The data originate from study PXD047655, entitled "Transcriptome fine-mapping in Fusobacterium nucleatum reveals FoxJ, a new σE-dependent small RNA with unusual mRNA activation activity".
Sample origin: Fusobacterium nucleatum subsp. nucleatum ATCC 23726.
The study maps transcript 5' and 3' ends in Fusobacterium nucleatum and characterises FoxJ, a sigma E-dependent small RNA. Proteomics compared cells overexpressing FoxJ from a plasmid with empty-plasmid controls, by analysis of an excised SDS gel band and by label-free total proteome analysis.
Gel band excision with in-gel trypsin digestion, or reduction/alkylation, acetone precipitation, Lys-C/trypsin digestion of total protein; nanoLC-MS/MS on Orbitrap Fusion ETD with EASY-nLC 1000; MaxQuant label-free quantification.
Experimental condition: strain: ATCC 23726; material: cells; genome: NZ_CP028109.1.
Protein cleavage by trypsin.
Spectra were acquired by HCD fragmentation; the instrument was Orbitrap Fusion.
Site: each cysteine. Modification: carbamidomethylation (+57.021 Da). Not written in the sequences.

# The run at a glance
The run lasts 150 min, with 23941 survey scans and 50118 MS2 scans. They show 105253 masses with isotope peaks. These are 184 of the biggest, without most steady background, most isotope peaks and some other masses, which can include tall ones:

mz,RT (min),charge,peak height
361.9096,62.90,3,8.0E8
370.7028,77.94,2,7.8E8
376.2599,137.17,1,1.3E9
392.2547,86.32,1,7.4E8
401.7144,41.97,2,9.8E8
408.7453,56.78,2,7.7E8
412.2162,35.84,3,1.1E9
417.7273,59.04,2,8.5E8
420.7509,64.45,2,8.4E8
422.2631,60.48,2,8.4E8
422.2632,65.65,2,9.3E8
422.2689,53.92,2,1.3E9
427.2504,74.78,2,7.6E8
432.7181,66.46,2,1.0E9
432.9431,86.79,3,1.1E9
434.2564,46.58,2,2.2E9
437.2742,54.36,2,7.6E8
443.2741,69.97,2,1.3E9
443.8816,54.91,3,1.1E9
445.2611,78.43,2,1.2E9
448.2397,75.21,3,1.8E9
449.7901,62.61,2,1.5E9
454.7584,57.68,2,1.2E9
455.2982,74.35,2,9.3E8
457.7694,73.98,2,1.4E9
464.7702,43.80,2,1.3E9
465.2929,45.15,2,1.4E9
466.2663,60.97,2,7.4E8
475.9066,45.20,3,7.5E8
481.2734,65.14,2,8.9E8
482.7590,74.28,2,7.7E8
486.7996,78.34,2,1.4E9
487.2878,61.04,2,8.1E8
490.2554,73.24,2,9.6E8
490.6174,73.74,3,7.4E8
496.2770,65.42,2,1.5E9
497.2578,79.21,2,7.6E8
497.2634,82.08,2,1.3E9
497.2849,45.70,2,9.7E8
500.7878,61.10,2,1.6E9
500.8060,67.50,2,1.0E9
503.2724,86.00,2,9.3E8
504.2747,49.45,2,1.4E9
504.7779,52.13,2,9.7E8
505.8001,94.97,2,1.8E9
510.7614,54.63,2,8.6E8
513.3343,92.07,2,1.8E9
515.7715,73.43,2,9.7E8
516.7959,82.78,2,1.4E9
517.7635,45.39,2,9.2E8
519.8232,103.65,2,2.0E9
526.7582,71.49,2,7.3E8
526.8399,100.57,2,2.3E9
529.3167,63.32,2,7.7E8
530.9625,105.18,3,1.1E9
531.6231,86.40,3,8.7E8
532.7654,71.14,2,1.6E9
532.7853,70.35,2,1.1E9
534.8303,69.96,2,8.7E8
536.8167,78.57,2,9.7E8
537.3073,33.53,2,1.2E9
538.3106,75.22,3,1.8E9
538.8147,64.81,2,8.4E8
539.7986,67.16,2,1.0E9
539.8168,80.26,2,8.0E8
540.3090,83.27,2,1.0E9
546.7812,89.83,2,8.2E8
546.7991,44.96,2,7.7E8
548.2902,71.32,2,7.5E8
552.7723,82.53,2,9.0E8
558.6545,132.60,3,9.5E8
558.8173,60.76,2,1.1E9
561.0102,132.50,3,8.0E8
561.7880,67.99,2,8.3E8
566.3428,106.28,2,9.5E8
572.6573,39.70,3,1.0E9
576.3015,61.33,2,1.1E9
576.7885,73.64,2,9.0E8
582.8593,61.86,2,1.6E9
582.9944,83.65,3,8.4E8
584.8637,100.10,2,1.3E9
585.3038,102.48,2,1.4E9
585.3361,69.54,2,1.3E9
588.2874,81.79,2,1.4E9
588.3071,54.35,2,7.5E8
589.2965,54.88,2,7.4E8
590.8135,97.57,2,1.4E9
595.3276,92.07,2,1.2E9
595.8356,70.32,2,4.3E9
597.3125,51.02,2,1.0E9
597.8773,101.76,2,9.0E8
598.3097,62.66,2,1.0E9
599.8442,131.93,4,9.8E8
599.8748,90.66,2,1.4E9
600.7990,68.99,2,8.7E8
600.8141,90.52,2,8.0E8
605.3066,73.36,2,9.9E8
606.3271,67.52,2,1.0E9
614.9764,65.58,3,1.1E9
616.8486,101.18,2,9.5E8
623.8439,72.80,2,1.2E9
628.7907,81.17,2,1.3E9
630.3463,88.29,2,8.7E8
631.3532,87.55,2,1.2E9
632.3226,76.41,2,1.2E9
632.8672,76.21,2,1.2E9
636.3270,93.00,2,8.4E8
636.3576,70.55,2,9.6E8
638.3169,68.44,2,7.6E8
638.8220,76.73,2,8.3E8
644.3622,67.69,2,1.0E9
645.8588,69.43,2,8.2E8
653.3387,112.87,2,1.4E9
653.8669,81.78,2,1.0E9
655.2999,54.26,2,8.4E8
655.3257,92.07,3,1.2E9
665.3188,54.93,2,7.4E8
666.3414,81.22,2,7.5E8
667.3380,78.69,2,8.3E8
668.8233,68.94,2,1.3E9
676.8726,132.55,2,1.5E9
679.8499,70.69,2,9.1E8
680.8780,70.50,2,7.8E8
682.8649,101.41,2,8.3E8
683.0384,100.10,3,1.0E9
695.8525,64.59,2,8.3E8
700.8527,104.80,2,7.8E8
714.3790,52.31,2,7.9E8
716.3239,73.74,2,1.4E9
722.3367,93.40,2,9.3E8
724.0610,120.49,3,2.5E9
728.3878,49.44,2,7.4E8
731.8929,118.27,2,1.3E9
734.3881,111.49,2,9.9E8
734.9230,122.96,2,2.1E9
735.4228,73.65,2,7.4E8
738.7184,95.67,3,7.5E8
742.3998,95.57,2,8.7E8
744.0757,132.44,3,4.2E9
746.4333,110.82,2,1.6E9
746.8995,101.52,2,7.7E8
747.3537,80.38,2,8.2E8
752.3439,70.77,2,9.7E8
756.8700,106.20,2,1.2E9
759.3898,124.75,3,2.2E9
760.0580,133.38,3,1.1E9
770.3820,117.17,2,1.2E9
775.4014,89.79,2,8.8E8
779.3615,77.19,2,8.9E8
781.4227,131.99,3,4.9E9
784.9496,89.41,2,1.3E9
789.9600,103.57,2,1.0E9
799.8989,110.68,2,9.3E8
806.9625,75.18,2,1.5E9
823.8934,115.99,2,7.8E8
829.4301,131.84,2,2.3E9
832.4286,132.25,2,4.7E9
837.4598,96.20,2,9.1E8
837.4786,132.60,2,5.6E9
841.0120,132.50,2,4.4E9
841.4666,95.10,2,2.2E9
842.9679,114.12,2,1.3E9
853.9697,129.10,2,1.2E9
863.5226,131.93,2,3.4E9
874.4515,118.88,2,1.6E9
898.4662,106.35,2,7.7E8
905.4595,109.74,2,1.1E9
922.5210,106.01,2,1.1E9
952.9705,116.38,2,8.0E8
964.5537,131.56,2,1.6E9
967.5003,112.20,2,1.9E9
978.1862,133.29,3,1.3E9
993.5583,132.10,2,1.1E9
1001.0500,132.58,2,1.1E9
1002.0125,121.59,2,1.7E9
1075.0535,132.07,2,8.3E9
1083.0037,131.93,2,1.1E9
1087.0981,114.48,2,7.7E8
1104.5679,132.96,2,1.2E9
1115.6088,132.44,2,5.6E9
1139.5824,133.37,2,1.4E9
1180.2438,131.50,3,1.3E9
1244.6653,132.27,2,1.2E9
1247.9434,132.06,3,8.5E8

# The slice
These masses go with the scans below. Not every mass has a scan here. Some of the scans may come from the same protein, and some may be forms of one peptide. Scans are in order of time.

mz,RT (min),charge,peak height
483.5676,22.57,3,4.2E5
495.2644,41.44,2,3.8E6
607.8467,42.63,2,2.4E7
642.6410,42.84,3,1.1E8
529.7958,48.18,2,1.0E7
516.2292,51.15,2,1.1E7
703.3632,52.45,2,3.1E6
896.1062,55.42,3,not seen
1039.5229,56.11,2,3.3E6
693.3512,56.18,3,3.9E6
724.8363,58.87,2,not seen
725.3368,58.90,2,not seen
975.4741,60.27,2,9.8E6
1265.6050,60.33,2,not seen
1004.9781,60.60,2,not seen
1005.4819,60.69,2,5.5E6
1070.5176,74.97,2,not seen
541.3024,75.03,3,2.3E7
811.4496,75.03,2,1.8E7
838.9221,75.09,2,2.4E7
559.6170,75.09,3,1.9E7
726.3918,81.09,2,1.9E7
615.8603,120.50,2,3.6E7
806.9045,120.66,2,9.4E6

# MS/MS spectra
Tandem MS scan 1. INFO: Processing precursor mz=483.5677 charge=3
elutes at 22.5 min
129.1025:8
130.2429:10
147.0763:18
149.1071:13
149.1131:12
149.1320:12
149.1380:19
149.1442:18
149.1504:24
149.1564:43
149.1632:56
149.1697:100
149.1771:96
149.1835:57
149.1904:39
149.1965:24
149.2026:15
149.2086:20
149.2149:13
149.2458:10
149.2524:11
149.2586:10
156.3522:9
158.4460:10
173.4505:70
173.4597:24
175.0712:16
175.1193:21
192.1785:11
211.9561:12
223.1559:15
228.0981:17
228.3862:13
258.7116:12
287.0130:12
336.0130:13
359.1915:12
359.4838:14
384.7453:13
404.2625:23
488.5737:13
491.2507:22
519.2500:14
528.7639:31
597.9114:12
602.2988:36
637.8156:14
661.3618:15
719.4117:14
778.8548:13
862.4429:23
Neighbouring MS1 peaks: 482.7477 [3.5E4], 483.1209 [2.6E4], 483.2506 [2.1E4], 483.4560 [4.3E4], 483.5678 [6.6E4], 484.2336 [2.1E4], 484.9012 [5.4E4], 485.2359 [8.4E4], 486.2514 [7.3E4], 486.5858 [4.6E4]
Fragment annotation: 175.12 = y1 +R, 519.25 = y5, 661.36 = y6 +K[+14.0157], 862.44 = y8 +SN, 528.76 = y10^2 +GH, 602.30 = y11^2 +F, 637.82 = y12^2 +A, 175.07 = b2 +SS, 491.25 = y9-H2O^2, 228.10 = b3-H2O, 147.08 = a2
Suggested sequence: SSAFGHSNK[+14.0157]ASGER
Certainty: 90%
Source protein: Hep/Hag repeat protein (HMPREF0397_0591, D5RBK6)

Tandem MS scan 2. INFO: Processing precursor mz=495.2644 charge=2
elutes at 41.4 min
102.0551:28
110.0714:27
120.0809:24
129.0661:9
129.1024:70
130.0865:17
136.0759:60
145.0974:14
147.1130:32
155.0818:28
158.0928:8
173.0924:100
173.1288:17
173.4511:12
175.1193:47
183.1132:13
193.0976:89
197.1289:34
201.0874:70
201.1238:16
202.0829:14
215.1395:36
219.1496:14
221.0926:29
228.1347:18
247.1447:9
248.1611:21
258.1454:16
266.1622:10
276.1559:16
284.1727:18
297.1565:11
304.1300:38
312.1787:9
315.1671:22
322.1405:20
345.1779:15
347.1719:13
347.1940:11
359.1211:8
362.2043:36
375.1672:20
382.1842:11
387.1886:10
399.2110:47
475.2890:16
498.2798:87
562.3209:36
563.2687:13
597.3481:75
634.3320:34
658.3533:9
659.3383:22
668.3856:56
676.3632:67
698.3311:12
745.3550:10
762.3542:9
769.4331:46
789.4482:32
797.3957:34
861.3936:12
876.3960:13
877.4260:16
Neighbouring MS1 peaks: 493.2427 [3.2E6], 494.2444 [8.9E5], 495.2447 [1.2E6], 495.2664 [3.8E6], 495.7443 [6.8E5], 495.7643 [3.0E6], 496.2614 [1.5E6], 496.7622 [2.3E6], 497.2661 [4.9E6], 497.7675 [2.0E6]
Fragment annotation: 147.11 = y1 +K, 248.16 = y2 +T, 362.20 = y3 +N, 475.29 = y4 +L, 562.32 = y5 +S, 676.36 = y6 +N, 789.45 = y7 +I, 201.09 = b2 +AE, 129.10 = y1-H2O, 130.09 = y1-NH3, 345.18 = y3-NH3, 658.35 = y6-H2O, 659.34 = y6-NH3, 173.09 = a2, 102.06 = Imm-E
Suggested sequence: AEINSLNTK
Certainty: 90%
Source protein: Hep/Hag repeat protein (HMPREF0397_0591, D5RBK6)
Looks chimeric with: ISNLTDAEK, charge 2, m/z 495.76; its peaks: 201.12 = b2, 276.16 = y2, 315.17 = b3, 347.19 = y3, 563.27 = y5, 877.43 = y8

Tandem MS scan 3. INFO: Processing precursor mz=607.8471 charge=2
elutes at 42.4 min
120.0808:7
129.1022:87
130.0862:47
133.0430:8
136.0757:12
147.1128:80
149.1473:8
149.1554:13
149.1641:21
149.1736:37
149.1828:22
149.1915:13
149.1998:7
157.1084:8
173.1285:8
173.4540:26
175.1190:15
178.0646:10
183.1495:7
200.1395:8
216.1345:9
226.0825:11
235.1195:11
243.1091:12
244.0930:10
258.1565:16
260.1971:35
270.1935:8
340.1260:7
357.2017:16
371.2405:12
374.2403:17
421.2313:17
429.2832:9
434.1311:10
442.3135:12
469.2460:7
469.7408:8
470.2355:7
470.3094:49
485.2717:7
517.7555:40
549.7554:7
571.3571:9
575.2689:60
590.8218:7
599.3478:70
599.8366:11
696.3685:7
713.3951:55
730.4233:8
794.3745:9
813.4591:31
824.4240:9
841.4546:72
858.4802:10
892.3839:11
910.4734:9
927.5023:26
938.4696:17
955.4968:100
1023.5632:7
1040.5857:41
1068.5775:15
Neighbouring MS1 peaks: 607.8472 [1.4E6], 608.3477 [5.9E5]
Fragment annotation: 147.11 = y1 +K, 260.20 = y2 +L, 374.24 = y3 +N, 270.19 = b2 +RL, 371.24 = b3 +T, 470.31 = b4 +V, 599.35 = b5 +E, 713.40 = b6 +N, 357.20 = b6^2, 841.45 = b7 +Q, 421.23 = b7^2, 955.50 = b8 +N, 1068.58 = b9 +L, 129.10 = y1-H2O, 130.09 = y1-NH3, 485.27 = y4-NH3, 696.37 = b6-NH3, 824.42 = b7-NH3, 938.47 = b8-NH3, 469.25 = b8-H2O^2, 469.74 = b8-NH3^2, 442.31 = a4, 571.36 = a5, 813.46 = a7, 927.50 = a8, 1040.59 = a9, 226.08 = EN-H2O internal, 243.11 = NQ internal, 244.09 = EN internal, 470.24 = NQNL internal
Suggested sequence: RLTVENQNLK
Certainty: 99%
Source protein: Hep/Hag repeat protein (HMPREF0397_0591, D5RBK6)

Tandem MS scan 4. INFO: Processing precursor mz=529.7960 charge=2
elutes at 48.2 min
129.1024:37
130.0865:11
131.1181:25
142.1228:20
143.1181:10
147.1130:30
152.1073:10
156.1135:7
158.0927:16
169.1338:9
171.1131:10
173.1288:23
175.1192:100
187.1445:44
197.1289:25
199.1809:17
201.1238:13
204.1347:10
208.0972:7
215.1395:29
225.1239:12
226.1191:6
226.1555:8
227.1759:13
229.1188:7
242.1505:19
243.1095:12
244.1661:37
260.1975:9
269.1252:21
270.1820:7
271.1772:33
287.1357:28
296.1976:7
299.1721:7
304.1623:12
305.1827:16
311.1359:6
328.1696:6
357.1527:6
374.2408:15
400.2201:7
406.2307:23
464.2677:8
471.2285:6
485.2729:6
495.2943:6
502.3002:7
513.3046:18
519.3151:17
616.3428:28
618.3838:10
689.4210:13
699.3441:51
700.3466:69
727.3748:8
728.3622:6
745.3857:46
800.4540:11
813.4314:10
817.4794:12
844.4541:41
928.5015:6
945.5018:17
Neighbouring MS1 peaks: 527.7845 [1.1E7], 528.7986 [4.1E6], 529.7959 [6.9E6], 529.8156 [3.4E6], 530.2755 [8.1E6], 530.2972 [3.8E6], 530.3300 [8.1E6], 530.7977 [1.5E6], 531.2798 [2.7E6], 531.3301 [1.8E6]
Compared with scan 3, this peptide measures about 156.10 Da lighter. Shared peaks include that scan's y1, y2 and y3. Shifted by that mass: scan 3's b3 to 215.14 (b2 here).
Fragment annotation: 147.11 = y1 +K, 260.20 = y2 +L, 374.24 = y3 +N, 502.30 = y4 +Q, 616.34 = y5 +N, 745.39 = y6 +E, 844.45 = y7 +V, 945.50 = y8 +T, 215.14 = b2 +LT, 129.10 = y1-H2O, 130.09 = y1-NH3, 485.27 = y4-NH3, 727.37 = y6-H2O, 728.36 = y6-NH3, 197.13 = b2-H2O, 296.20 = b3-H2O, 187.14 = a2, 357.15 = NQN internal
Suggested sequence: LTVENQNLK
Certainty: 99%
Source protein: Hep/Hag repeat protein (HMPREF0397_0591, D5RBK6)
Looks chimeric with: LQQAVLTTGK, charge 2, m/z 529.81; its peaks: 204.13 = y2, 242.15 = b2, 305.18 = y3, 406.23 = y4, 519.32 = y5, 618.38 = y6, 689.42 = y7, 817.48 = y8

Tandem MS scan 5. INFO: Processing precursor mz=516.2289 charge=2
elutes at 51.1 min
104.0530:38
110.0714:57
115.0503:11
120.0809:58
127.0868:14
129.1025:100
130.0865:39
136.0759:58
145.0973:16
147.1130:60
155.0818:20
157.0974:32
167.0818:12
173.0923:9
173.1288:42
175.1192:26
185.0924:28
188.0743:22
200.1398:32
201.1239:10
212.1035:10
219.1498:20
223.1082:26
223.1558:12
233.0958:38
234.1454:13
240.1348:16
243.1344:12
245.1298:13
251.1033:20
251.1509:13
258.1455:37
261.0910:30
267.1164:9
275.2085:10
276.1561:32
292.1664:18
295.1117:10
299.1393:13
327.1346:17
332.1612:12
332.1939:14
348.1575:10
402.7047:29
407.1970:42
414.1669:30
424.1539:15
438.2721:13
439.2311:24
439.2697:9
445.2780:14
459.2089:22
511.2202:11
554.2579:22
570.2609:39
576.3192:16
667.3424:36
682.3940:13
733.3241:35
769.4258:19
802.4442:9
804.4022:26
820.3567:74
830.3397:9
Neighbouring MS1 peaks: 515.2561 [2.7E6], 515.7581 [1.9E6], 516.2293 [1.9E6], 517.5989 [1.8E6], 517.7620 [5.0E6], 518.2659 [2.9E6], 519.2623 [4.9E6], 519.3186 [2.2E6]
Fragment annotation: 147.11 = y1 +K, 276.16 = y2 +E, 407.20 = y3 +M, 570.26 = y4 +Y, 733.32 = y5 +Y, 820.36 = y6 +S, 459.21 = y7^2 +P, 115.05 = b2 +GG, 212.10 = b3 +P, 299.14 = b4 +S, 129.10 = y1-H2O, 130.09 = y1-NH3, 258.15 = y2-H2O, 348.16 = PSY internal, 414.17 = SYY internal, 424.15 = YME internal, 511.22 = PSYY internal, 104.05 = Imm-M, 136.08 = Imm-Y
Suggested sequence: GGPSYYMEK
Certainty: 99%
Source protein: Amino acid carrier protein (HMPREF3221_00496, A0A133P761)

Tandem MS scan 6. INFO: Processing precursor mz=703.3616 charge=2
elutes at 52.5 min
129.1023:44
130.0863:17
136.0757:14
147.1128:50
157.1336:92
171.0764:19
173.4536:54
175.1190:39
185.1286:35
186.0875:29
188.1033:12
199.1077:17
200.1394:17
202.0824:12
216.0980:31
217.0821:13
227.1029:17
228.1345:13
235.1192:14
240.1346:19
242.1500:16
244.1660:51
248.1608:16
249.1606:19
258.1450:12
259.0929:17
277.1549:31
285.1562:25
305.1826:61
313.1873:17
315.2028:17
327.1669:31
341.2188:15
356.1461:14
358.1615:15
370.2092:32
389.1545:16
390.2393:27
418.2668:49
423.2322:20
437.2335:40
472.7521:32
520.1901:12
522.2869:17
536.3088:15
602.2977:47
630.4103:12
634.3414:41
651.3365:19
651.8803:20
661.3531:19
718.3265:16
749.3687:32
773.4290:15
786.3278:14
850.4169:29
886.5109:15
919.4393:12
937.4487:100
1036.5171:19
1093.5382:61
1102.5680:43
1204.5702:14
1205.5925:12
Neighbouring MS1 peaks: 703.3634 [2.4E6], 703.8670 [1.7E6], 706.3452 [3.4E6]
Fragment annotation: 147.11 = y1 +K, 248.16 = y2 +T, 305.18 = y3 +G, 418.27 = y4 +I, 634.34 = y6 +SE, 749.37 = y7 +D, 850.42 = y8 +T, 937.45 = y9 +S, 1036.52 = y10 +V, 1093.54 = y11 +G, 185.13 = b2 +AI, 313.19 = b3 +Q, 370.21 = b4 +G, 129.10 = y1-H2O, 130.09 = y1-NH3, 919.44 = y9-H2O, 1204.57 = y12-NH3, 602.30 = y12-H2O^2, 157.13 = a2, 186.09 = QG internal, 217.08 = TD internal, 242.15 = IQ internal, 285.16 = QGV internal
Suggested sequence: AIQGVSTDSEIGTK
Certainty: 99%
Source protein: ABC transporter, substrate-binding protein (troA, D5RAS6)

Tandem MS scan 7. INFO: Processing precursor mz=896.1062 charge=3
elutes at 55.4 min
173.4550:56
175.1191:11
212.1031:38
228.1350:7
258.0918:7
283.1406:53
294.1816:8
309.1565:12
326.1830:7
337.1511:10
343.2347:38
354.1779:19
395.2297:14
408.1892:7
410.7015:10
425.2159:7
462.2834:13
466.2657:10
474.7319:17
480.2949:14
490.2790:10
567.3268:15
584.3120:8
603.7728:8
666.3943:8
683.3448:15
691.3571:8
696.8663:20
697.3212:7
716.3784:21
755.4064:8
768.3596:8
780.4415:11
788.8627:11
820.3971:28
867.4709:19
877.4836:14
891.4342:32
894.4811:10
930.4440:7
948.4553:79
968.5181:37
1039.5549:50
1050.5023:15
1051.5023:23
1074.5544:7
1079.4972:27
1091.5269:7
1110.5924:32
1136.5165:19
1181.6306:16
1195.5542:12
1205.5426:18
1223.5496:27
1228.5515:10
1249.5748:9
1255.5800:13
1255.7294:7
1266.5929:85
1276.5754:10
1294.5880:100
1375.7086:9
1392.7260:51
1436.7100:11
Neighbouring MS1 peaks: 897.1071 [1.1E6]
Fragment annotation: 343.23 = y3 +PVK, 480.29 = y4 +H, 567.33 = y5 +S, 666.39 = y6 +V, 780.44 = y7 +N, 867.47 = y8 +S, 968.52 = y9 +T, 1039.55 = y10 +A, 1110.59 = y11 +A, 1181.63 = y12 +A, 1392.73 = y14 +PN, 696.87 = y14^2, 490.28 = b4, 691.36 = b6 +SN, 820.40 = b7 +E, 410.70 = b7^2, 891.43 = b8 +A, 948.46 = b9 +G, 474.73 = b9^2, 1079.50 = b10 +M, 1136.52 = b11 +G, 1223.55 = b12 +S, 1294.59 = b13 +A, 788.86 = b16^2 +PNA, 462.28 = y4-H2O, 1375.71 = y14-NH3, 930.44 = b9-H2O, 1205.54 = b12-H2O, 1276.58 = b13-H2O, 1051.50 = a10, 1195.55 = a12, 1266.59 = a13, 212.10 = PN internal, 283.14 = APN internal, 354.18 = APNA internal, 425.22 = PNAAA internal
Suggested sequence: RGLYSNEAGMGSAPNAAATSNVSHPVK
Certainty: 99%
Source protein: Amino acid carrier protein (HMPREF3221_00496, A0A133P761)

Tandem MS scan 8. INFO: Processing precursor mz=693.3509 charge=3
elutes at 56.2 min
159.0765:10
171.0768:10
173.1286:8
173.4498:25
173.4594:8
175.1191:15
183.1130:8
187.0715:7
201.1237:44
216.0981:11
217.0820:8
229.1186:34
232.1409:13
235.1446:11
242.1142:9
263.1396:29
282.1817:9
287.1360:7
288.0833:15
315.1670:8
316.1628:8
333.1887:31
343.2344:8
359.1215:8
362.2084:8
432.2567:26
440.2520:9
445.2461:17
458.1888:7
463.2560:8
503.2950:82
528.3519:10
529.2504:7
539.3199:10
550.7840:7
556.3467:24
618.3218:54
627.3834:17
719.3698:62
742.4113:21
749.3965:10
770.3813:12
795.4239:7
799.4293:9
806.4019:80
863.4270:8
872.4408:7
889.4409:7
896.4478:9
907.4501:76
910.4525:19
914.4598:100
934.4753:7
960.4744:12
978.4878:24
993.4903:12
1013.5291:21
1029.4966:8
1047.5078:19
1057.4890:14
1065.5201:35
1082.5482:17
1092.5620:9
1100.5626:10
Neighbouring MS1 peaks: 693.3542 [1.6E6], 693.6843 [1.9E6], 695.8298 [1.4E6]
Fragment annotation: 175.12 = y1 +R, 232.14 = y2 +G, 333.19 = y3 +T, 432.26 = y4 +V, 503.30 = y5 +A, 618.32 = y6 +D, 719.37 = y7 +T, 806.40 = y8 +S, 907.45 = y9 +T, 978.49 = y10 +A, 1065.52 = y11 +S, 343.23 = b3 +KIT, 556.35 = b5 +NV, 627.38 = b6 +A, 742.41 = b7 +D, 799.43 = b8 +G, 914.46 = b9 +D, 1013.53 = b10 +V, 1100.56 = b11 +S, 550.78 = b11^2, 316.16 = y3-NH3, 889.44 = y9-H2O, 960.47 = y10-H2O, 1047.51 = y11-H2O, 440.25 = b4-NH3, 539.32 = b5-NH3, 896.45 = b9-H2O, 1082.55 = b11-H2O, 528.35 = a5, 159.08 = SA internal, 173.13 = VT-CO internal, 183.11 = VT-H2O internal, 187.07 = AD internal, 201.12 = VT internal, 216.10 = TN internal, 217.08 = TD internal, 288.08 = DGD internal, 315.17 = TNV internal, 359.12 = ADGD internal
Suggested sequence: KITNVADGDVSATSTDAVTGR
Certainty: 99%
Source protein: Hep/Hag repeat protein (HMPREF0397_0591, D5RBK6)

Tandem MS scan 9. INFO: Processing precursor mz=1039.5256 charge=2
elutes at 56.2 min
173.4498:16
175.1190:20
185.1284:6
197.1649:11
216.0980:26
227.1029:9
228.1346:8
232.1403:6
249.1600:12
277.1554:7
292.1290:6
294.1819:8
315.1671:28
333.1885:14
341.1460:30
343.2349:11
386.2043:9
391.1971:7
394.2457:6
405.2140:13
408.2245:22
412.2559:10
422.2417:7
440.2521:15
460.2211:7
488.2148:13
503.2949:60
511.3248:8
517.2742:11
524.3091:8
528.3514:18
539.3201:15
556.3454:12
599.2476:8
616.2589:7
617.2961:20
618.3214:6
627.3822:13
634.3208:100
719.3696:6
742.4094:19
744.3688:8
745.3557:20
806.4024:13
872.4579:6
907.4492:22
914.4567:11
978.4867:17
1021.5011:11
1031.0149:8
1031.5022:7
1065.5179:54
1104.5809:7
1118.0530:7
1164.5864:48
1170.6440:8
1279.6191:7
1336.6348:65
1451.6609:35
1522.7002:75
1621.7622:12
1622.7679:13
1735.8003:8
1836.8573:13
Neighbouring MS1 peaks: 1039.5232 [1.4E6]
Same neutral mass as scan 8, at another charge and at about the same time. Shared peaks include scan 8's y3, y5, y6, y7, y8, y9, y10 and y11.
Fragment annotation: 175.12 = y1 +R, 232.14 = y2 +G, 333.19 = y3 +T, 503.29 = y5 +AV, 618.32 = y6 +D, 719.37 = y7 +T, 806.40 = y8 +S, 907.45 = y9 +T, 978.49 = y10 +A, 1065.52 = y11 +S, 1164.59 = y12 +V, 1279.62 = y13 +D, 1336.63 = y14 +G, 1451.66 = y15 +D, 1522.70 = y16 +A, 1621.76 = y17 +V, 1735.80 = y18 +N, 1836.86 = y19 +T, 343.23 = b3 +KIT, 556.35 = b5 +NV, 627.38 = b6 +A, 742.41 = b7 +D, 914.46 = b9 +GD, 440.25 = b4-NH3, 539.32 = b5-NH3, 528.35 = a5, 1031.01 = prec-NH3^2, 216.10 = TN internal, 315.17 = TNV internal, 386.20 = TNVA internal, 1622.77 = y17+i
Suggested sequence: KITNVADGDVSATSTDAVTGR
Certainty: 99%
Source protein: Hep/Hag repeat protein (HMPREF0397_0591, D5RBK6)

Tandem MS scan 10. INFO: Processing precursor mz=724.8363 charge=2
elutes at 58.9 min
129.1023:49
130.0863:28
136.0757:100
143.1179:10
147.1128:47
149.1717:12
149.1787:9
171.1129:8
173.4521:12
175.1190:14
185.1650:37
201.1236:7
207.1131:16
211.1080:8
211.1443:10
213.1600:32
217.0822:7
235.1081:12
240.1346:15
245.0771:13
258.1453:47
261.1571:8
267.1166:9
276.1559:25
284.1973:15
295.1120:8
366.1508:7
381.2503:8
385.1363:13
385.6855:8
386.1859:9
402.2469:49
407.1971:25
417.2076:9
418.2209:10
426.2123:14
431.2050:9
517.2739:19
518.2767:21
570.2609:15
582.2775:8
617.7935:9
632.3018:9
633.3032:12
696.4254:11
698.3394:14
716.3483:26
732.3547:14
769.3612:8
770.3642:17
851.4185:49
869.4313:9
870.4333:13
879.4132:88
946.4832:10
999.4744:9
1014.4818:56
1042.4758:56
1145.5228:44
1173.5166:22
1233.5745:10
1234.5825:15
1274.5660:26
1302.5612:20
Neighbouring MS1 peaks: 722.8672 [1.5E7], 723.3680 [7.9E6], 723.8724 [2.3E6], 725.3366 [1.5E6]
Relative to scan 5, the neutral mass is about 417.21 Da heavier. Recurring here: that scan's y1, y2, y3 and y4. Moved by the same mass: scan 5's b4 to 716.35 (b8 here).
Fragment annotation: 147.11 = y1 +K, 276.16 = y2 +E, 407.20 = y3 +M, 570.26 = y4 +Y, 418.22 = b4, 716.35 = b8, 879.41 = b9 +Y, 1042.48 = b10 +Y, 1173.52 = b11 +M, 1302.56 = b12 +E, 129.10 = y1-H2O, 130.09 = y1-NH3, 258.15 = y2-H2O, 698.34 = b8-H2O, 431.21 = b9-H2O^2, 851.42 = a9, 1014.48 = a10, 1145.52 = a11, 1274.57 = a12, 267.12 = YM-CO internal, 295.11 = YM internal, 136.08 = Imm-Y
Suggested sequence: GGFRGGPSYYMEK
Certainty: 99%
Source protein: Amino acid carrier protein (HMPREF3221_00496, A0A133P761)

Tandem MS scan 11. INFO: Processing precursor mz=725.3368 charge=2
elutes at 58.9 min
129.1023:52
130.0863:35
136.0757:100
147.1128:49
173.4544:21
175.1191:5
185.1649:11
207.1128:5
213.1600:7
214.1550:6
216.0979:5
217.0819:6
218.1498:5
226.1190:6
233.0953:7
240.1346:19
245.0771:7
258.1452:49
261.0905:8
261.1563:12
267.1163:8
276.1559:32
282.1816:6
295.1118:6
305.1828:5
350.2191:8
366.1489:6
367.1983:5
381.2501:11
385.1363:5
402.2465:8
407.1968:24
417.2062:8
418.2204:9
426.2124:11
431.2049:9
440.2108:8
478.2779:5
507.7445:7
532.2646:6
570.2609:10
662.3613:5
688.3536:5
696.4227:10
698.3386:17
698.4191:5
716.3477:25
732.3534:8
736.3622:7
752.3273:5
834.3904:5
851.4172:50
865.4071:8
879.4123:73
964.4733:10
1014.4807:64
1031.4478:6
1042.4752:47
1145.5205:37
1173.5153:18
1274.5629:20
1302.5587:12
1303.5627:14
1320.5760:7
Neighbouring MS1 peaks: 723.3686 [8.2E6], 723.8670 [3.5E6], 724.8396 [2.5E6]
Fragment annotation: 147.11 = y1 +K, 276.16 = y2 +E, 407.20 = y3 +M, 570.26 = y4 +Y, 1031.45 = y9, 418.22 = b4, 532.26 = b6 +GG, 716.35 = b8 +PS, 879.41 = b9 +Y, 440.21 = b9^2, 1042.48 = b10 +Y, 1173.52 = b11 +M, 1302.56 = b12 +E, 129.10 = y1-H2O, 130.09 = y1-NH3, 258.15 = y2-H2O, 698.34 = b8-H2O, 431.20 = b9-H2O^2, 688.35 = a8, 851.42 = a9, 1014.48 = a10, 1145.52 = a11, 1274.56 = a12, 233.10 = ME-CO internal, 261.09 = ME internal, 267.12 = YM-CO internal, 295.11 = YM internal, 136.08 = Imm-Y, 1303.56 = b12+i
Suggested sequence: GGFRGGPSYYMEK via the M+1 peak
Certainty: 99%
Source protein: Amino acid carrier protein (HMPREF3221_00496, A0A133P761)

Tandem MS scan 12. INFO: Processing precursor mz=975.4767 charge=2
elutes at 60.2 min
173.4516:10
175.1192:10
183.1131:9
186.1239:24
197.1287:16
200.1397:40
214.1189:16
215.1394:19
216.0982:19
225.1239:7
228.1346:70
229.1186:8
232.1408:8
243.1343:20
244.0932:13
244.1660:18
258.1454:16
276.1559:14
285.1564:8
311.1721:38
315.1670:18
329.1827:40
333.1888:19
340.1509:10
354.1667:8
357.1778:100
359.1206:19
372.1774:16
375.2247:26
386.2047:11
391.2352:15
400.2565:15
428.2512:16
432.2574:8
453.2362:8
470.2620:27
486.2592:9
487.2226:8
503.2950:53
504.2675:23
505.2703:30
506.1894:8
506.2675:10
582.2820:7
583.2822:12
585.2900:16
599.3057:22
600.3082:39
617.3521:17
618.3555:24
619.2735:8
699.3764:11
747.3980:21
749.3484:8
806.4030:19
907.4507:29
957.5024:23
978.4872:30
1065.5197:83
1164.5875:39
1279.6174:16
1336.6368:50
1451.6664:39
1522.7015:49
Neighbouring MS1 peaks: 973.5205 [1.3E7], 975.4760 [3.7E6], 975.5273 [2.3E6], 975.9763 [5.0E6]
Compared with scan 8, the neutral mass is about 128.09 Da lighter. Shared peaks include that scan's y2, y3, y4, y5, y8, y9, y10 and y11. Shifted by that mass: that scan's b3 to 215.14 (b2 here), b5 to 428.25 (b4 here).
Fragment annotation: 175.12 = y1 +R, 232.14 = y2 +G, 333.19 = y3 +T, 432.26 = y4 +V, 503.30 = y5 +A, 806.40 = y8 +STD, 907.45 = y9 +T, 978.49 = y10 +A, 1065.52 = y11 +S, 1164.59 = y12 +V, 1279.62 = y13 +D, 1336.64 = y14 +G, 1451.67 = y15 +D, 1522.70 = y16 +A, 215.14 = b2 +IT, 329.18 = b3 +N, 428.25 = b4 +V, 600.31 = y6-H2O, 197.13 = b2-H2O, 311.17 = b3-H2O, 400.26 = a4, 186.12 = NV-CO internal, 214.12 = NV internal, 216.10 = TN internal, 244.09 = ADG internal, 258.15 = VSA internal, 285.16 = NVA internal, 315.17 = TNV internal, 359.12 = ADGD internal, 386.20 = TNVA internal
Suggested sequence: ITNVADGDVSATSTDAVTGR
Certainty: 99%
Source protein: Hep/Hag repeat protein (HMPREF0397_0591, D5RBK6)

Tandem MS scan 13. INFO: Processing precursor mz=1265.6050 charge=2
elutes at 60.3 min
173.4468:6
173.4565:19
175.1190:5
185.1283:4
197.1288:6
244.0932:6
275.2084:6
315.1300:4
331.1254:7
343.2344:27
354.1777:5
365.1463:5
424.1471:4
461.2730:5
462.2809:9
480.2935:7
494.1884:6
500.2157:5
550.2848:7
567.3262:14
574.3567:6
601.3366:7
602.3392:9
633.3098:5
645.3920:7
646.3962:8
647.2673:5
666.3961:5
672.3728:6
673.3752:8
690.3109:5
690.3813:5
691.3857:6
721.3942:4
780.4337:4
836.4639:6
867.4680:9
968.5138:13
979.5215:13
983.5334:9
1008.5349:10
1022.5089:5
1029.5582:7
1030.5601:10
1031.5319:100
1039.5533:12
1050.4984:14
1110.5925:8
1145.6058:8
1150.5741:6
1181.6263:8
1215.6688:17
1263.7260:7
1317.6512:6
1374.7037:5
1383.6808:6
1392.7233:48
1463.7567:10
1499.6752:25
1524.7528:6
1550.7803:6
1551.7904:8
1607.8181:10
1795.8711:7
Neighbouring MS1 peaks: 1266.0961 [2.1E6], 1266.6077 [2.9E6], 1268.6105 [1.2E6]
Against scan 7, this peptide measures about 156.10 Da lighter. Recurring here: that scan's y6, y7, y8, y9, y10, y11, y12 and y14.
Fragment annotation: 343.23 = y3 +PVK, 480.29 = y4 +H, 567.33 = y5 +S, 666.40 = y6 +V, 780.43 = y7 +N, 867.47 = y8 +S, 968.51 = y9 +T, 1039.55 = y10 +A, 1110.59 = y11 +A, 1181.63 = y12 +A, 1392.72 = y14 +PN, 1463.76 = y15 +A, 1550.78 = y16 +S, 1607.82 = y17 +G, 1795.87 = y19 +GM, 462.28 = y4-H2O, 1374.70 = y14-H2O, 647.27 = b6-NH3, 315.13 = NEA internal, 331.13 = SNE internal, 354.18 = APNA internal, 365.15 = YSN internal, 494.19 = YSNE internal, 1551.79 = y16+i
Suggested sequence: GLYSNEAGMGSAPNAAATSNVSHPVK
Certainty: 99%
Source protein: Amino acid carrier protein (HMPREF3221_00496, A0A133P761)

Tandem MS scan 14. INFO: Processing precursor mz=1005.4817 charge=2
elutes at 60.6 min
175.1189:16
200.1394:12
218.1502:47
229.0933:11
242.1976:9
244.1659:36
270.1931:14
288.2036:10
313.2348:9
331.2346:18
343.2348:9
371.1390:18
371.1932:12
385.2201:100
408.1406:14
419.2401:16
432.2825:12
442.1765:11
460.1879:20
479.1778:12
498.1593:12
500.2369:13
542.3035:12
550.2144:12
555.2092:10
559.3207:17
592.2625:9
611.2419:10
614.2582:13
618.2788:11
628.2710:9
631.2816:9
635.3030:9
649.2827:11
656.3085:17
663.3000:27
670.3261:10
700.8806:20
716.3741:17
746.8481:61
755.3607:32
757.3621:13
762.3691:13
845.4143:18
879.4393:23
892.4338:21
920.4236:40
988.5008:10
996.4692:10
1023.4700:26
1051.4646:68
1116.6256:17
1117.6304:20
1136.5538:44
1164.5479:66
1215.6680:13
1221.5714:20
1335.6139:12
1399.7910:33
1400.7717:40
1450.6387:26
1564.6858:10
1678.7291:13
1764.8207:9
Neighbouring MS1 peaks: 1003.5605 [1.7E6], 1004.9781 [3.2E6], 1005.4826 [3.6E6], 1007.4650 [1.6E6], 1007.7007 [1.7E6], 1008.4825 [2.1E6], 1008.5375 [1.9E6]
Fragment annotation: 218.15 = y2 +AK, 331.23 = y3 +I, 559.32 = y5 +NN, 845.41 = y8 +GND, 270.19 = b2 +RI, 385.22 = b3 +N[+0.9840], 670.33 = b7, 757.36 = b8 +S, 920.42 = b9 +Y, 1051.46 = b10 +M, 1164.55 = b11 +I, 1221.57 = b12 +G, 1335.61 = b13 +N, 1450.64 = b14 +D, 1564.69 = b15 +N, 1678.73 = b16 +N, 200.14 = y2-H2O, 746.85 = y14-H2O^2, 242.20 = a2, 892.43 = a9, 1023.47 = a10, 1136.55 = a11, 996.47 = prec-NH3^2, 229.09 = NN internal
Suggested sequence: RIN[+0.9840]GGGNSYMIGNDNNIAK via the M+1 peak
Certainty: 60%
Source protein: Hep/Hag repeat protein (HMPREF0397_0591, D5RBK6), if the peptide is right

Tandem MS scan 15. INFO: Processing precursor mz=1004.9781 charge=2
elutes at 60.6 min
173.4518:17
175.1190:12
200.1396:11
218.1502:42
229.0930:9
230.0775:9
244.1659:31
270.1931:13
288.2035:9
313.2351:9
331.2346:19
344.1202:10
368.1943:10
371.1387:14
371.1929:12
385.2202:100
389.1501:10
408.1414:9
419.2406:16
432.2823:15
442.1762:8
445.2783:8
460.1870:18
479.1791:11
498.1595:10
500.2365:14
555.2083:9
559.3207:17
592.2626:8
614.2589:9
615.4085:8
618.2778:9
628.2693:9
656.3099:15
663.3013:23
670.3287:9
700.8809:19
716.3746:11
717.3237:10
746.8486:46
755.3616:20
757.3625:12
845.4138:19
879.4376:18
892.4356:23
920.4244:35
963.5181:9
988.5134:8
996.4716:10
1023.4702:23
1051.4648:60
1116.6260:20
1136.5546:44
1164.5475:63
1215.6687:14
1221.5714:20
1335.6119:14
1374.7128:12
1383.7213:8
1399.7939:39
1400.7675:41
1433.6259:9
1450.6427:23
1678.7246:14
Fragment annotation: 218.15 = y2 +AK, 331.23 = y3 +I, 445.28 = y4 +N, 559.32 = y5 +N, 845.41 = y8 +GND, 270.19 = b2 +RI, 385.22 = b3 +N[+0.9840], 670.33 = b7, 757.36 = b8 +S, 920.42 = b9 +Y, 1051.46 = b10 +M, 1164.55 = b11 +I, 1221.57 = b12 +G, 1335.61 = b13 +N, 1450.64 = b14 +D, 1678.72 = b16 +NN, 200.14 = y2-H2O, 746.85 = y14-H2O^2, 368.19 = b3-NH3, 1433.63 = b14-NH3, 1023.47 = a10, 1136.55 = a11, 996.47 = prec-NH3^2, 229.09 = NN internal, 230.08 = ND internal, 344.12 = NDN internal
Suggested sequence: RIN[+0.9840]GGGNSYMIGNDNNIAK
Certainty: 99%
Source protein: Hep/Hag repeat protein (HMPREF0397_0591, D5RBK6)

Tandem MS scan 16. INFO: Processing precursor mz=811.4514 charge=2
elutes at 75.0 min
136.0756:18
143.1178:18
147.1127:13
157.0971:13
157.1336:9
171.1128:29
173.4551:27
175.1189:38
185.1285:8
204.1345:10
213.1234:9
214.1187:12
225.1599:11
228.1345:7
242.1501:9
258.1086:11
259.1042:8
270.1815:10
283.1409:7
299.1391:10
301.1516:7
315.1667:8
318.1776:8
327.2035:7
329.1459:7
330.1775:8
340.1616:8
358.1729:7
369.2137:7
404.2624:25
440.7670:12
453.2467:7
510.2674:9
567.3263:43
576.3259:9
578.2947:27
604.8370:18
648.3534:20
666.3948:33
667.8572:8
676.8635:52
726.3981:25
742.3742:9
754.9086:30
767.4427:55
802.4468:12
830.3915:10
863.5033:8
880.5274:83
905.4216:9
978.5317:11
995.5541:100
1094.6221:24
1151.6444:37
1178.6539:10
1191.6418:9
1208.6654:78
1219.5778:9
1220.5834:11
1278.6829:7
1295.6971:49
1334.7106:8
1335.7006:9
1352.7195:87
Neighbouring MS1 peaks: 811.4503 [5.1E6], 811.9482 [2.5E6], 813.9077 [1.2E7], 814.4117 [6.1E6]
Fragment annotation: 175.12 = y1 +R, 404.26 = y3 +SK[+14.0157], 567.33 = y4 +Y, 666.39 = y5 +V, 767.44 = y6 +T, 880.53 = y7 +L, 995.55 = y8 +D, 1094.62 = y9 +V, 1151.64 = y10 +G, 576.33 = y10^2, 1208.67 = y11 +G, 604.84 = y11^2, 1295.70 = y12 +S, 648.35 = y12^2, 1352.72 = y13 +G, 676.86 = y13^2, 726.40 = y14^2 +V, 754.91 = y15^2 +G, 171.11 = b2 +LG, 270.18 = b3 +V, 327.20 = b4 +G, 742.37 = b9, 863.50 = y7-NH3, 978.53 = y8-NH3, 1191.64 = y11-NH3, 1278.68 = y12-NH3, 1334.71 = y13-H2O, 1335.70 = y13-NH3, 667.86 = y13-H2O^2, 453.25 = b6-H2O, 510.27 = b7-H2O, 143.12 = a2, 802.45 = prec-H2O^2, 157.10 = GV internal, 214.12 = GVG internal, 259.10 = GSGG internal, 301.15 = GVGS internal, 329.15 = GGVD internal, 136.08 = Imm-Y
Suggested sequence: LGVGSGGVDLTVYSK[+14.0157]R
Certainty: 90%
Source protein: Hep/Hag repeat protein (HMPREF0397_0591, D5RBK6)

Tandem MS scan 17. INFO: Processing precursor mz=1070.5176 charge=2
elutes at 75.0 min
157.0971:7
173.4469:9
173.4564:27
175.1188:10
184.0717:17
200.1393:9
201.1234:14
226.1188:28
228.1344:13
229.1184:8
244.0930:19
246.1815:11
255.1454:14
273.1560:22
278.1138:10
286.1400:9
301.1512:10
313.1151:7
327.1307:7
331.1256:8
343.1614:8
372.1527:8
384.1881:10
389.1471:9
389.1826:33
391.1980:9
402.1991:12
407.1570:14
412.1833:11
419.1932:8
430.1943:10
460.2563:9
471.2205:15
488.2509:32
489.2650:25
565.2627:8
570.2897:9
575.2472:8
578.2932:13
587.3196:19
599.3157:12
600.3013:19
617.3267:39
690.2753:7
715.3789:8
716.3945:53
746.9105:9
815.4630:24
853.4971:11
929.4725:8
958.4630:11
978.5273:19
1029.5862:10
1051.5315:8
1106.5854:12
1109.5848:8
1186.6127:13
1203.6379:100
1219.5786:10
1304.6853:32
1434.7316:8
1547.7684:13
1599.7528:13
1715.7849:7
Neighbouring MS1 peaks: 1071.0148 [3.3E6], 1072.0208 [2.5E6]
Fragment annotation: 246.18 = y2 +VK, 489.27 = y4 +NE, 617.33 = y5 +Q, 716.39 = y6 +V, 815.46 = y7 +V, 978.53 = y8 +Y, 1106.59 = y9 +Q, 1203.64 = y10 +P, 1304.69 = y11 +T, 1547.77 = y13 +NE, 301.15 = b4, 430.19 = b5 +E, 599.32 = y5-H2O, 600.30 = y5-NH3, 1186.61 = y10-NH3, 184.07 = b3-H2O, 412.18 = b5-H2O, 575.25 = b6-H2O, 690.28 = b7-NH3, 273.16 = a4, 402.20 = a5, 157.10 = GV internal, 200.14 = VQ-CO internal, 201.12 = VE-CO internal, 226.12 = PQ internal, 228.13 = VQ internal, 229.12 = VE internal, 244.09 = NE internal, 278.11 = YN internal, 286.14 = GVE internal, 343.16 = NEV internal, 372.15 = QNE internal, 389.15 = EYN-H2O internal, 389.18 = PQY internal, 391.20 = QYV internal, 407.16 = EYN internal, 471.22 = VQNE internal, 488.25 = PQYV internal, 587.32 = PQYVV internal, 715.38 = PQYVVQ internal
Suggested sequence: GSGVEYNETPQYVVQNEVK
Certainty: 99%
Source protein: Hep/Hag repeat protein (HMPREF0397_0591, D5RBK6)

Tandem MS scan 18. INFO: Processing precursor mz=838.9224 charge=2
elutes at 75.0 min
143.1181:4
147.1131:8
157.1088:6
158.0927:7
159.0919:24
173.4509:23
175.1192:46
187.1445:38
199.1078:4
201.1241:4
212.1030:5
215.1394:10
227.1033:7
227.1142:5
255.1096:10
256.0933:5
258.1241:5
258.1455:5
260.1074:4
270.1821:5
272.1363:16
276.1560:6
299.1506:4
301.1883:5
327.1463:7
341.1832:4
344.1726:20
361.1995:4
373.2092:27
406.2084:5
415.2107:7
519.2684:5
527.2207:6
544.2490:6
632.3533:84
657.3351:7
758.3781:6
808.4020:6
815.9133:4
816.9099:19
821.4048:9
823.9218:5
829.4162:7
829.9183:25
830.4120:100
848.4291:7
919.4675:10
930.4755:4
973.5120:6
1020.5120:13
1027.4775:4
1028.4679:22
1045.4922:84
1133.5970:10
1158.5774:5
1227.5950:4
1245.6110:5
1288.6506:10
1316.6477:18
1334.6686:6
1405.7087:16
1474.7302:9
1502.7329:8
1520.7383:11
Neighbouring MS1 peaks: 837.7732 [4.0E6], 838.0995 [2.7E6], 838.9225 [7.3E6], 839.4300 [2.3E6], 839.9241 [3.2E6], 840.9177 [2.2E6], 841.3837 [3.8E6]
Fragment annotation: 175.12 = y1 +R, 361.20 = y2 +W, 519.27 = y4 +SA, 632.35 = y5 +I, 848.43 = y7 +TD, 919.47 = y8 +A, 1020.51 = y9 +T, 1133.60 = y10 +L, 1334.67 = y12 +SN, 1405.71 = y13 +A, 1520.74 = y14 +D, 272.14 = b2 +RD, 544.25 = b5 +ASN, 657.34 = b6 +L, 758.38 = b7 +T, 829.42 = b8 +A, 415.21 = b8^2, 1045.49 = b10 +TD, 1158.58 = b11 +I, 1245.61 = b12 +S, 1316.65 = b13 +A, 1502.73 = b14 +W, 157.11 = y1-H2O, 158.09 = y1-NH3, 344.17 = y2-NH3, 255.11 = b2-NH3, 527.22 = b5-NH3, 406.21 = b8-H2O^2, 1027.48 = b10-H2O, 1028.47 = b10-NH3, 1227.60 = b12-H2O, 1288.65 = a13, 1474.73 = a14, 829.92 = prec-H2O^2, 830.41 = prec-NH3^2, 187.14 = LT-CO internal, 201.12 = IS internal, 215.14 = LT internal, 258.12 = AW internal, 159.09 = Imm-W
Suggested sequence: RDASNLTATDISAWR
Certainty: 99%
Source protein: Hep/Hag repeat protein (HMPREF0397_0591, D5RBK6)

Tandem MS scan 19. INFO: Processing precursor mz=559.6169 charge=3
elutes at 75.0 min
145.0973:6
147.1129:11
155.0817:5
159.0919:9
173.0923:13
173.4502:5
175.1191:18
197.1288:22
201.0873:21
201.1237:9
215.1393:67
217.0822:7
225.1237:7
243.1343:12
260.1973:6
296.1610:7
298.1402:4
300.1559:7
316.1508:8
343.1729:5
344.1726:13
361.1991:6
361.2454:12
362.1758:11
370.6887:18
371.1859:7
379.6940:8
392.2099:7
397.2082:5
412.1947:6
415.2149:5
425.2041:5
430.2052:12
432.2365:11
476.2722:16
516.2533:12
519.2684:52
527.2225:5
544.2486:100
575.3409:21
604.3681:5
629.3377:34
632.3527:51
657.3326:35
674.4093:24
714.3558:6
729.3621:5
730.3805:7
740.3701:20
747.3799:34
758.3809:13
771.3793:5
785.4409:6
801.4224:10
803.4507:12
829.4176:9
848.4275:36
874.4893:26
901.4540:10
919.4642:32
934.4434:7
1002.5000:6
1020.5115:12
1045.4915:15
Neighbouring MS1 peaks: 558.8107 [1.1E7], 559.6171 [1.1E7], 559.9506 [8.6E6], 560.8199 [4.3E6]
The same neutral mass as scan 18, at another charge and at about the same time. The peaks in common include that scan's b10, y1, y2, y4, y5, y7, y8 and y9.
Fragment annotation: 175.12 = y1 +R, 361.20 = y2 +W, 432.24 = y3 +A, 519.27 = y4 +S, 632.35 = y5 +I, 747.38 = y6 +D, 848.43 = y7 +T, 919.46 = y8 +A, 1020.51 = y9 +T, 343.17 = b3 +RDA, 430.21 = b4 +S, 544.25 = b5 +N, 657.33 = b6 +L, 758.38 = b7 +T, 379.69 = b7^2, 829.42 = b8 +A, 415.21 = b8^2, 1045.49 = b10 +TD, 344.17 = y2-NH3, 729.36 = y6-H2O, 901.45 = y8-H2O, 1002.50 = y9-H2O, 412.19 = b4-H2O, 527.22 = b5-NH3, 740.37 = b7-H2O, 370.69 = b7-H2O^2, 516.25 = a5, 629.34 = a6, 730.38 = a7, 801.42 = a8, 145.10 = TA-CO internal, 155.08 = TA-H2O internal, 173.09 = TA internal, 197.13 = LT-H2O internal, 201.12 = IS internal, 215.14 = LT internal, 217.08 = TD internal, 298.14 = DIS-H2O internal, 316.15 = DIS internal, 159.09 = Imm-W
Suggested sequence: RDASNLTATDISAWR
Certainty: 99%
Source protein: Hep/Hag repeat protein (HMPREF0397_0591, D5RBK6)
Looks chimeric with: EIAEVVDTLK, charge 2, m/z 558.81; its peaks: 147.11 = y1, 243.13 = b2, 260.20 = y2, 361.25 = y3, 476.27 = y4, 575.34 = y5, 674.41 = y6, 803.45 = y7, 874.49 = y8

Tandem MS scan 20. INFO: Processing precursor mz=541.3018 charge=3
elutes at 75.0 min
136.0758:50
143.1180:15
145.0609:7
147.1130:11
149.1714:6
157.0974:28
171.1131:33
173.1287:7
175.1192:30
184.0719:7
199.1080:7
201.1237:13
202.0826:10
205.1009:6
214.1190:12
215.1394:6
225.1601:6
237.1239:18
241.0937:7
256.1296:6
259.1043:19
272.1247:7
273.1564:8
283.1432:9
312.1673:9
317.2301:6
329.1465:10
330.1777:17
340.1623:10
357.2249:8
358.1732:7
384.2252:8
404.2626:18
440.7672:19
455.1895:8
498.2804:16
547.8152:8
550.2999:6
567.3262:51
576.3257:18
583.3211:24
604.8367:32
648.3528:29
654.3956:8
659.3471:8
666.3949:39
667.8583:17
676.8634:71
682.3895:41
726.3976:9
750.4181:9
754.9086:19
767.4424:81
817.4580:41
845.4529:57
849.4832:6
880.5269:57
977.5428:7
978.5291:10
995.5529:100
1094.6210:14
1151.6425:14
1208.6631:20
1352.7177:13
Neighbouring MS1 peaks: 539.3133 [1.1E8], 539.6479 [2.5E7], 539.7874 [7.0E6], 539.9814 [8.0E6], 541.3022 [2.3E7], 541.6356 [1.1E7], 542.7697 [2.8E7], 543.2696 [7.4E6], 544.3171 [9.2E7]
Same neutral mass as scan 16, in a different charge state and at about the same time. Recurring here: scan 16's y10^2, y11, y11^2, y12^2, y13, y13^2, y14^2 and y15^2.
Fragment annotation: 175.12 = y1 +R, 317.23 = y2 +K[+14.0157], 404.26 = y3 +S, 567.33 = y4 +Y, 666.39 = y5 +V, 767.44 = y6 +T, 384.23 = y6^2, 880.53 = y7 +L, 440.77 = y7^2, 995.55 = y8 +D, 498.28 = y8^2, 1094.62 = y9 +V, 547.82 = y9^2, 1151.64 = y10 +G, 576.33 = y10^2, 1208.66 = y11 +G, 604.84 = y11^2, 648.35 = y12^2 +S, 1352.72 = y13 +G, 676.86 = y13^2, 726.40 = y14^2 +V, 754.91 = y15^2 +G, 171.11 = b2 +LG, 550.30 = y4-NH3, 750.42 = y6-NH3, 977.54 = y8-H2O, 978.53 = y8-NH3, 667.86 = y13-H2O^2, 143.12 = a2, 145.06 = GS internal, 157.10 = GV internal, 173.13 = TV-CO internal, 184.07 = GSG-H2O internal, 201.12 = TV internal, 202.08 = GSG internal, 214.12 = GVG internal, 215.14 = LT internal, 259.10 = GSGG internal, 272.12 = GVD internal, 329.15 = GGVD internal, 136.08 = Imm-Y
Suggested sequence: LGVGSGGVDLTVYSK[+14.0157]R
Certainty: 90%
Source protein: Hep/Hag repeat protein (HMPREF0397_0591, D5RBK6)

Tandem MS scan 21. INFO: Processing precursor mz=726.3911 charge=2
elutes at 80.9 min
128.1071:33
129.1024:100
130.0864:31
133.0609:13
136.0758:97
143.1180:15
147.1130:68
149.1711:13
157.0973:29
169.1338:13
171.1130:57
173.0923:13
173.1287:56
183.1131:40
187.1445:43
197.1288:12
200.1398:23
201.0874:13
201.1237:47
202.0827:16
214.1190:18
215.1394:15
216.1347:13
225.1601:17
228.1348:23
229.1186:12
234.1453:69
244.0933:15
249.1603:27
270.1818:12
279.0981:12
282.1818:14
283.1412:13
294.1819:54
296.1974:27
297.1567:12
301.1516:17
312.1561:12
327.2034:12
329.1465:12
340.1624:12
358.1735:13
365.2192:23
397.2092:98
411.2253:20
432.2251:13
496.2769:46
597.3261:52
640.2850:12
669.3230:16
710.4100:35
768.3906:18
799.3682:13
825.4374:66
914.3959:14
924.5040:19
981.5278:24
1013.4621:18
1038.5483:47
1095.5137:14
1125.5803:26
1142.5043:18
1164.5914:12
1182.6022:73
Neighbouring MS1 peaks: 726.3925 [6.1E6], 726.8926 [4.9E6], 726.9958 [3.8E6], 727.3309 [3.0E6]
Against scan 20, the neutral mass is about 170.12 Da lighter. The peaks in common include scan 20's b2. Shifted by that mass: scan 20's y2 to 147.11 (y1 here), y3 to 234.15 (y2 here), y4 to 397.21 (y3 here), y5 to 496.28 (y4 here), y6 to 597.33 (y5 here).
Fragment annotation: 147.11 = y1 +K, 234.15 = y2 +S, 397.21 = y3 +Y, 496.28 = y4 +V, 597.33 = y5 +T, 710.41 = y6 +L, 825.44 = y7 +D, 924.50 = y8 +V, 981.53 = y9 +G, 1038.55 = y10 +G, 1125.58 = y11 +S, 1182.60 = y12 +G, 171.11 = b2 +LG, 270.18 = b3 +V, 327.20 = b4 +G, 129.10 = y1-H2O, 130.09 = y1-NH3, 216.13 = y2-H2O, 1164.59 = y12-H2O, 143.12 = a2, 157.10 = GV internal, 187.14 = LT-CO internal, 197.13 = LT-H2O internal, 202.08 = GSG internal, 214.12 = GVG internal, 215.14 = LT internal, 229.12 = DL internal, 301.15 = GVGS internal, 329.15 = GGVD internal, 136.08 = Imm-Y
Suggested sequence: LGVGSGGVDLTVYSK
Certainty: 99%
Source protein: Hep/Hag repeat protein (HMPREF0397_0591, D5RBK6)
Looks chimeric with: VTLYDGSYHEVDSSEMAFK, charge 3, m/z 726.66; its peaks: 201.12 = b2, 294.18 = y2, 365.22 = y3, 799.37 = y7, 914.40 = y8, 1013.46 = y9, 1142.50 = y10

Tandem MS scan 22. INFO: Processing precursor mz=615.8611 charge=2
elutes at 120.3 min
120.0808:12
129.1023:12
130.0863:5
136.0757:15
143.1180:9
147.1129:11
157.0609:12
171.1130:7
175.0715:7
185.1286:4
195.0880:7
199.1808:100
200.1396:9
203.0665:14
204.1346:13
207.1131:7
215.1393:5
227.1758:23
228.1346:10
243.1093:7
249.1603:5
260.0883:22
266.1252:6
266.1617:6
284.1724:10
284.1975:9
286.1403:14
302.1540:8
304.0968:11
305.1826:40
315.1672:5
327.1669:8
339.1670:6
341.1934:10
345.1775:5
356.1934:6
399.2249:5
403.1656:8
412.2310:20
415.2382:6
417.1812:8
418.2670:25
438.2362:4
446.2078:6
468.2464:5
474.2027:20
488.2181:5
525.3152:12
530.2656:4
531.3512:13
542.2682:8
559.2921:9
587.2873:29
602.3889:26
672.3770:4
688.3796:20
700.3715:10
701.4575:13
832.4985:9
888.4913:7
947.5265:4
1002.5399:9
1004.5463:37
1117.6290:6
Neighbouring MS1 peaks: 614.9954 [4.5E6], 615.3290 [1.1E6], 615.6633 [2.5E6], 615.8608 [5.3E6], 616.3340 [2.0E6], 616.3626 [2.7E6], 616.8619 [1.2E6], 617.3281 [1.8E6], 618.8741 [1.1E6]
Fragment annotation: 147.11 = y1 +K, 204.13 = y2 +G, 305.18 = y3 +T, 418.27 = y4 +I, 531.35 = y5 +L, 602.39 = y6 +A, 701.46 = y7 +V, 832.50 = y8 +M, 947.53 = y9 +D, 1004.55 = y10 +G, 1117.63 = y11 +L, 227.18 = b2 +LL, 284.20 = b3 +G, 399.22 = b4 +D, 530.27 = b5 +M, 700.37 = b7 +VA, 129.10 = y1-H2O, 130.09 = y1-NH3, 199.18 = a2, 672.38 = a7, 143.12 = LG-CO internal, 171.11 = LG internal, 185.13 = AL internal, 215.14 = IT internal, 286.14 = LGD internal, 302.15 = MVA internal, 304.10 = GDM internal, 403.17 = GDMV internal, 415.24 = MVAL internal, 417.18 = LGDM internal
Suggested sequence: LLGDMVALITGK
Certainty: 99%
Source protein: Amino acid carrier protein (HMPREF3221_00496, A0A133P761)
Looks chimeric with: SDGLQNLINSIYIAGHK, charge 3, m/z 615.00; its peaks: 203.07 = b2, 260.09 = b3, 284.17 = y2, 341.19 = y3, 412.23 = y4, 525.32 = y5, 688.38 = y6, 888.49 = y8, 1002.54 = y9

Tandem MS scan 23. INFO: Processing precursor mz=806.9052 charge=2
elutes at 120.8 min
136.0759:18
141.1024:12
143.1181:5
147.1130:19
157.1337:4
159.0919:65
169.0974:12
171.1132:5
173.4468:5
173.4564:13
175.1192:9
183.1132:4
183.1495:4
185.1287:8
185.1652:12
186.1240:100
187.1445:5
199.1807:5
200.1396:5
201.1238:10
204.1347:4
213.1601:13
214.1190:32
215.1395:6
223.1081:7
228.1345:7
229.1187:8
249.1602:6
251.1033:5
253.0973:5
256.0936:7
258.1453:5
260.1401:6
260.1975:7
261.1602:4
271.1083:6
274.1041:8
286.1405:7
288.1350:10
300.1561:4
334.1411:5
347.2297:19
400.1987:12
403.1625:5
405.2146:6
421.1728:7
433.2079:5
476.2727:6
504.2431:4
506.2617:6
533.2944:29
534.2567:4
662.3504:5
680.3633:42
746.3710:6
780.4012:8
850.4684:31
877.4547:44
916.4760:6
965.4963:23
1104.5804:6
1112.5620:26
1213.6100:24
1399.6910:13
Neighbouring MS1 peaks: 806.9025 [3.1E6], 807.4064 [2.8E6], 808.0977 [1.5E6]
Fragment annotation: 147.11 = y1 +K, 260.20 = y2 +L, 347.23 = y3 +S, 476.27 = y4 +E, 533.29 = y5 +G, 680.36 = y6 +F, 850.47 = y8 +GI, 965.50 = y9 +D, 1112.56 = y10 +F, 1213.61 = y11 +T, 1399.69 = y12 +W, 214.12 = b2 +NV, 400.20 = b3 +W, 662.35 = y6-H2O, 186.12 = a2, 143.12 = GI-CO internal, 171.11 = GI internal, 183.11 = SL-H2O internal, 201.12 = SL internal, 256.09 = GES-H2O internal, 260.14 = WT-CO internal, 261.16 = IF internal, 274.10 = GES internal, 286.14 = DGI internal, 288.14 = WT internal, 334.14 = FGE internal, 421.17 = TFDG internal, 159.09 = Imm-W
Suggested sequence: NVWTFDGIFGESLK
Certainty: 99%
Source protein: Transporter, gluconate:H+ symporter family (HMPREF0397_0199, D5RAG4)
Looks chimeric with: IVIADATKPMDVLHAVLEANDGK, charge 3, m/z 807.44; its peaks: 204.13 = y2, 213.16 = b2, 433.21 = y4, 504.24 = y5, 746.37 = y7, 916.48 = y9

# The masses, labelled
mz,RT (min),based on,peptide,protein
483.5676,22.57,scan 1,SSAFGHSNK[+14.0157]ASGER,Hep/Hag repeat protein (D5RBK6)
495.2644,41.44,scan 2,AEINSLNTK,Hep/Hag repeat protein (D5RBK6)
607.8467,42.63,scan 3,RLTVENQNLK,Hep/Hag repeat protein (D5RBK6)
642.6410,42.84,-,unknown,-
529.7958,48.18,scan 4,LTVENQNLK,Hep/Hag repeat protein (D5RBK6)
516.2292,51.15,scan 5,GGPSYYMEK,Amino acid carrier protein (A0A133P761)
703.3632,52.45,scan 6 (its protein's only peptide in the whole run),AIQGVSTDSEIGTK,troA (rests on one peptide)
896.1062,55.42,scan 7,RGLYSNEAGMGSAPNAAATSNVSHPVK,Amino acid carrier protein (A0A133P761)
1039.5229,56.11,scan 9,KITNVADGDVSATSTDAVTGR,Hep/Hag repeat protein (D5RBK6)
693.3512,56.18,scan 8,KITNVADGDVSATSTDAVTGR,Hep/Hag repeat protein (D5RBK6)
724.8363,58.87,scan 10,GGFRGGPSYYMEK,Amino acid carrier protein (A0A133P761)
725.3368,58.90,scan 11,GGFRGGPSYYMEK via the M+1 peak,Amino acid carrier protein (A0A133P761)
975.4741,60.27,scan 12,ITNVADGDVSATSTDAVTGR,Hep/Hag repeat protein (D5RBK6)
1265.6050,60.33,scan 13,GLYSNEAGMGSAPNAAATSNVSHPVK,Amino acid carrier protein (A0A133P761)
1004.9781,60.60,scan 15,RIN[+0.9840]GGGNSYMIGNDNNIAK,Hep/Hag repeat protein (D5RBK6)
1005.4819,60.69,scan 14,RIN[+0.9840]GGGNSYMIGNDNNIAK via the M+1 peak (uncertain),"Hep/Hag repeat protein (D5RBK6), if the peptide is right"
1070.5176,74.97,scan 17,GSGVEYNETPQYVVQNEVK,Hep/Hag repeat protein (D5RBK6)
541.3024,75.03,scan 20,LGVGSGGVDLTVYSK[+14.0157]R,Hep/Hag repeat protein (D5RBK6)
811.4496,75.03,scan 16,LGVGSGGVDLTVYSK[+14.0157]R,Hep/Hag repeat protein (D5RBK6)
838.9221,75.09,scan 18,RDASNLTATDISAWR,Hep/Hag repeat protein (D5RBK6)
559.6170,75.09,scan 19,RDASNLTATDISAWR,Hep/Hag repeat protein (D5RBK6)
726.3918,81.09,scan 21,LGVGSGGVDLTVYSK,Hep/Hag repeat protein (D5RBK6)
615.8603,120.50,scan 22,LLGDMVALITGK,Amino acid carrier protein (A0A133P761)
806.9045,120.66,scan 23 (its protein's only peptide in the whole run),NVWTFDGIFGESLK,"Transporter, gluconate:H+ symporter family (D5RAG4) (rests on one peptide)"

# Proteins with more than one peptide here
- Scans 1, 2, 3, 4, 8, 9, 12, 15, 16, 17, 18, 19, 20 and 21: 11 peptides of Hep/Hag repeat protein (HMPREF0397_0591, D5RBK6). These scans cover residues 94-107, 153-171, 264-293, 412-432, 544-572 and 587-595 of its 617 residues. Scan 14 may belong here too.
- Scans 5, 7, 10, 11, 13 and 22: 5 peptides of Amino acid carrier protein (HMPREF3221_00496, A0A133P761). These scans cover residues 42-53, 133-145 and 275-301 of its 474 residues.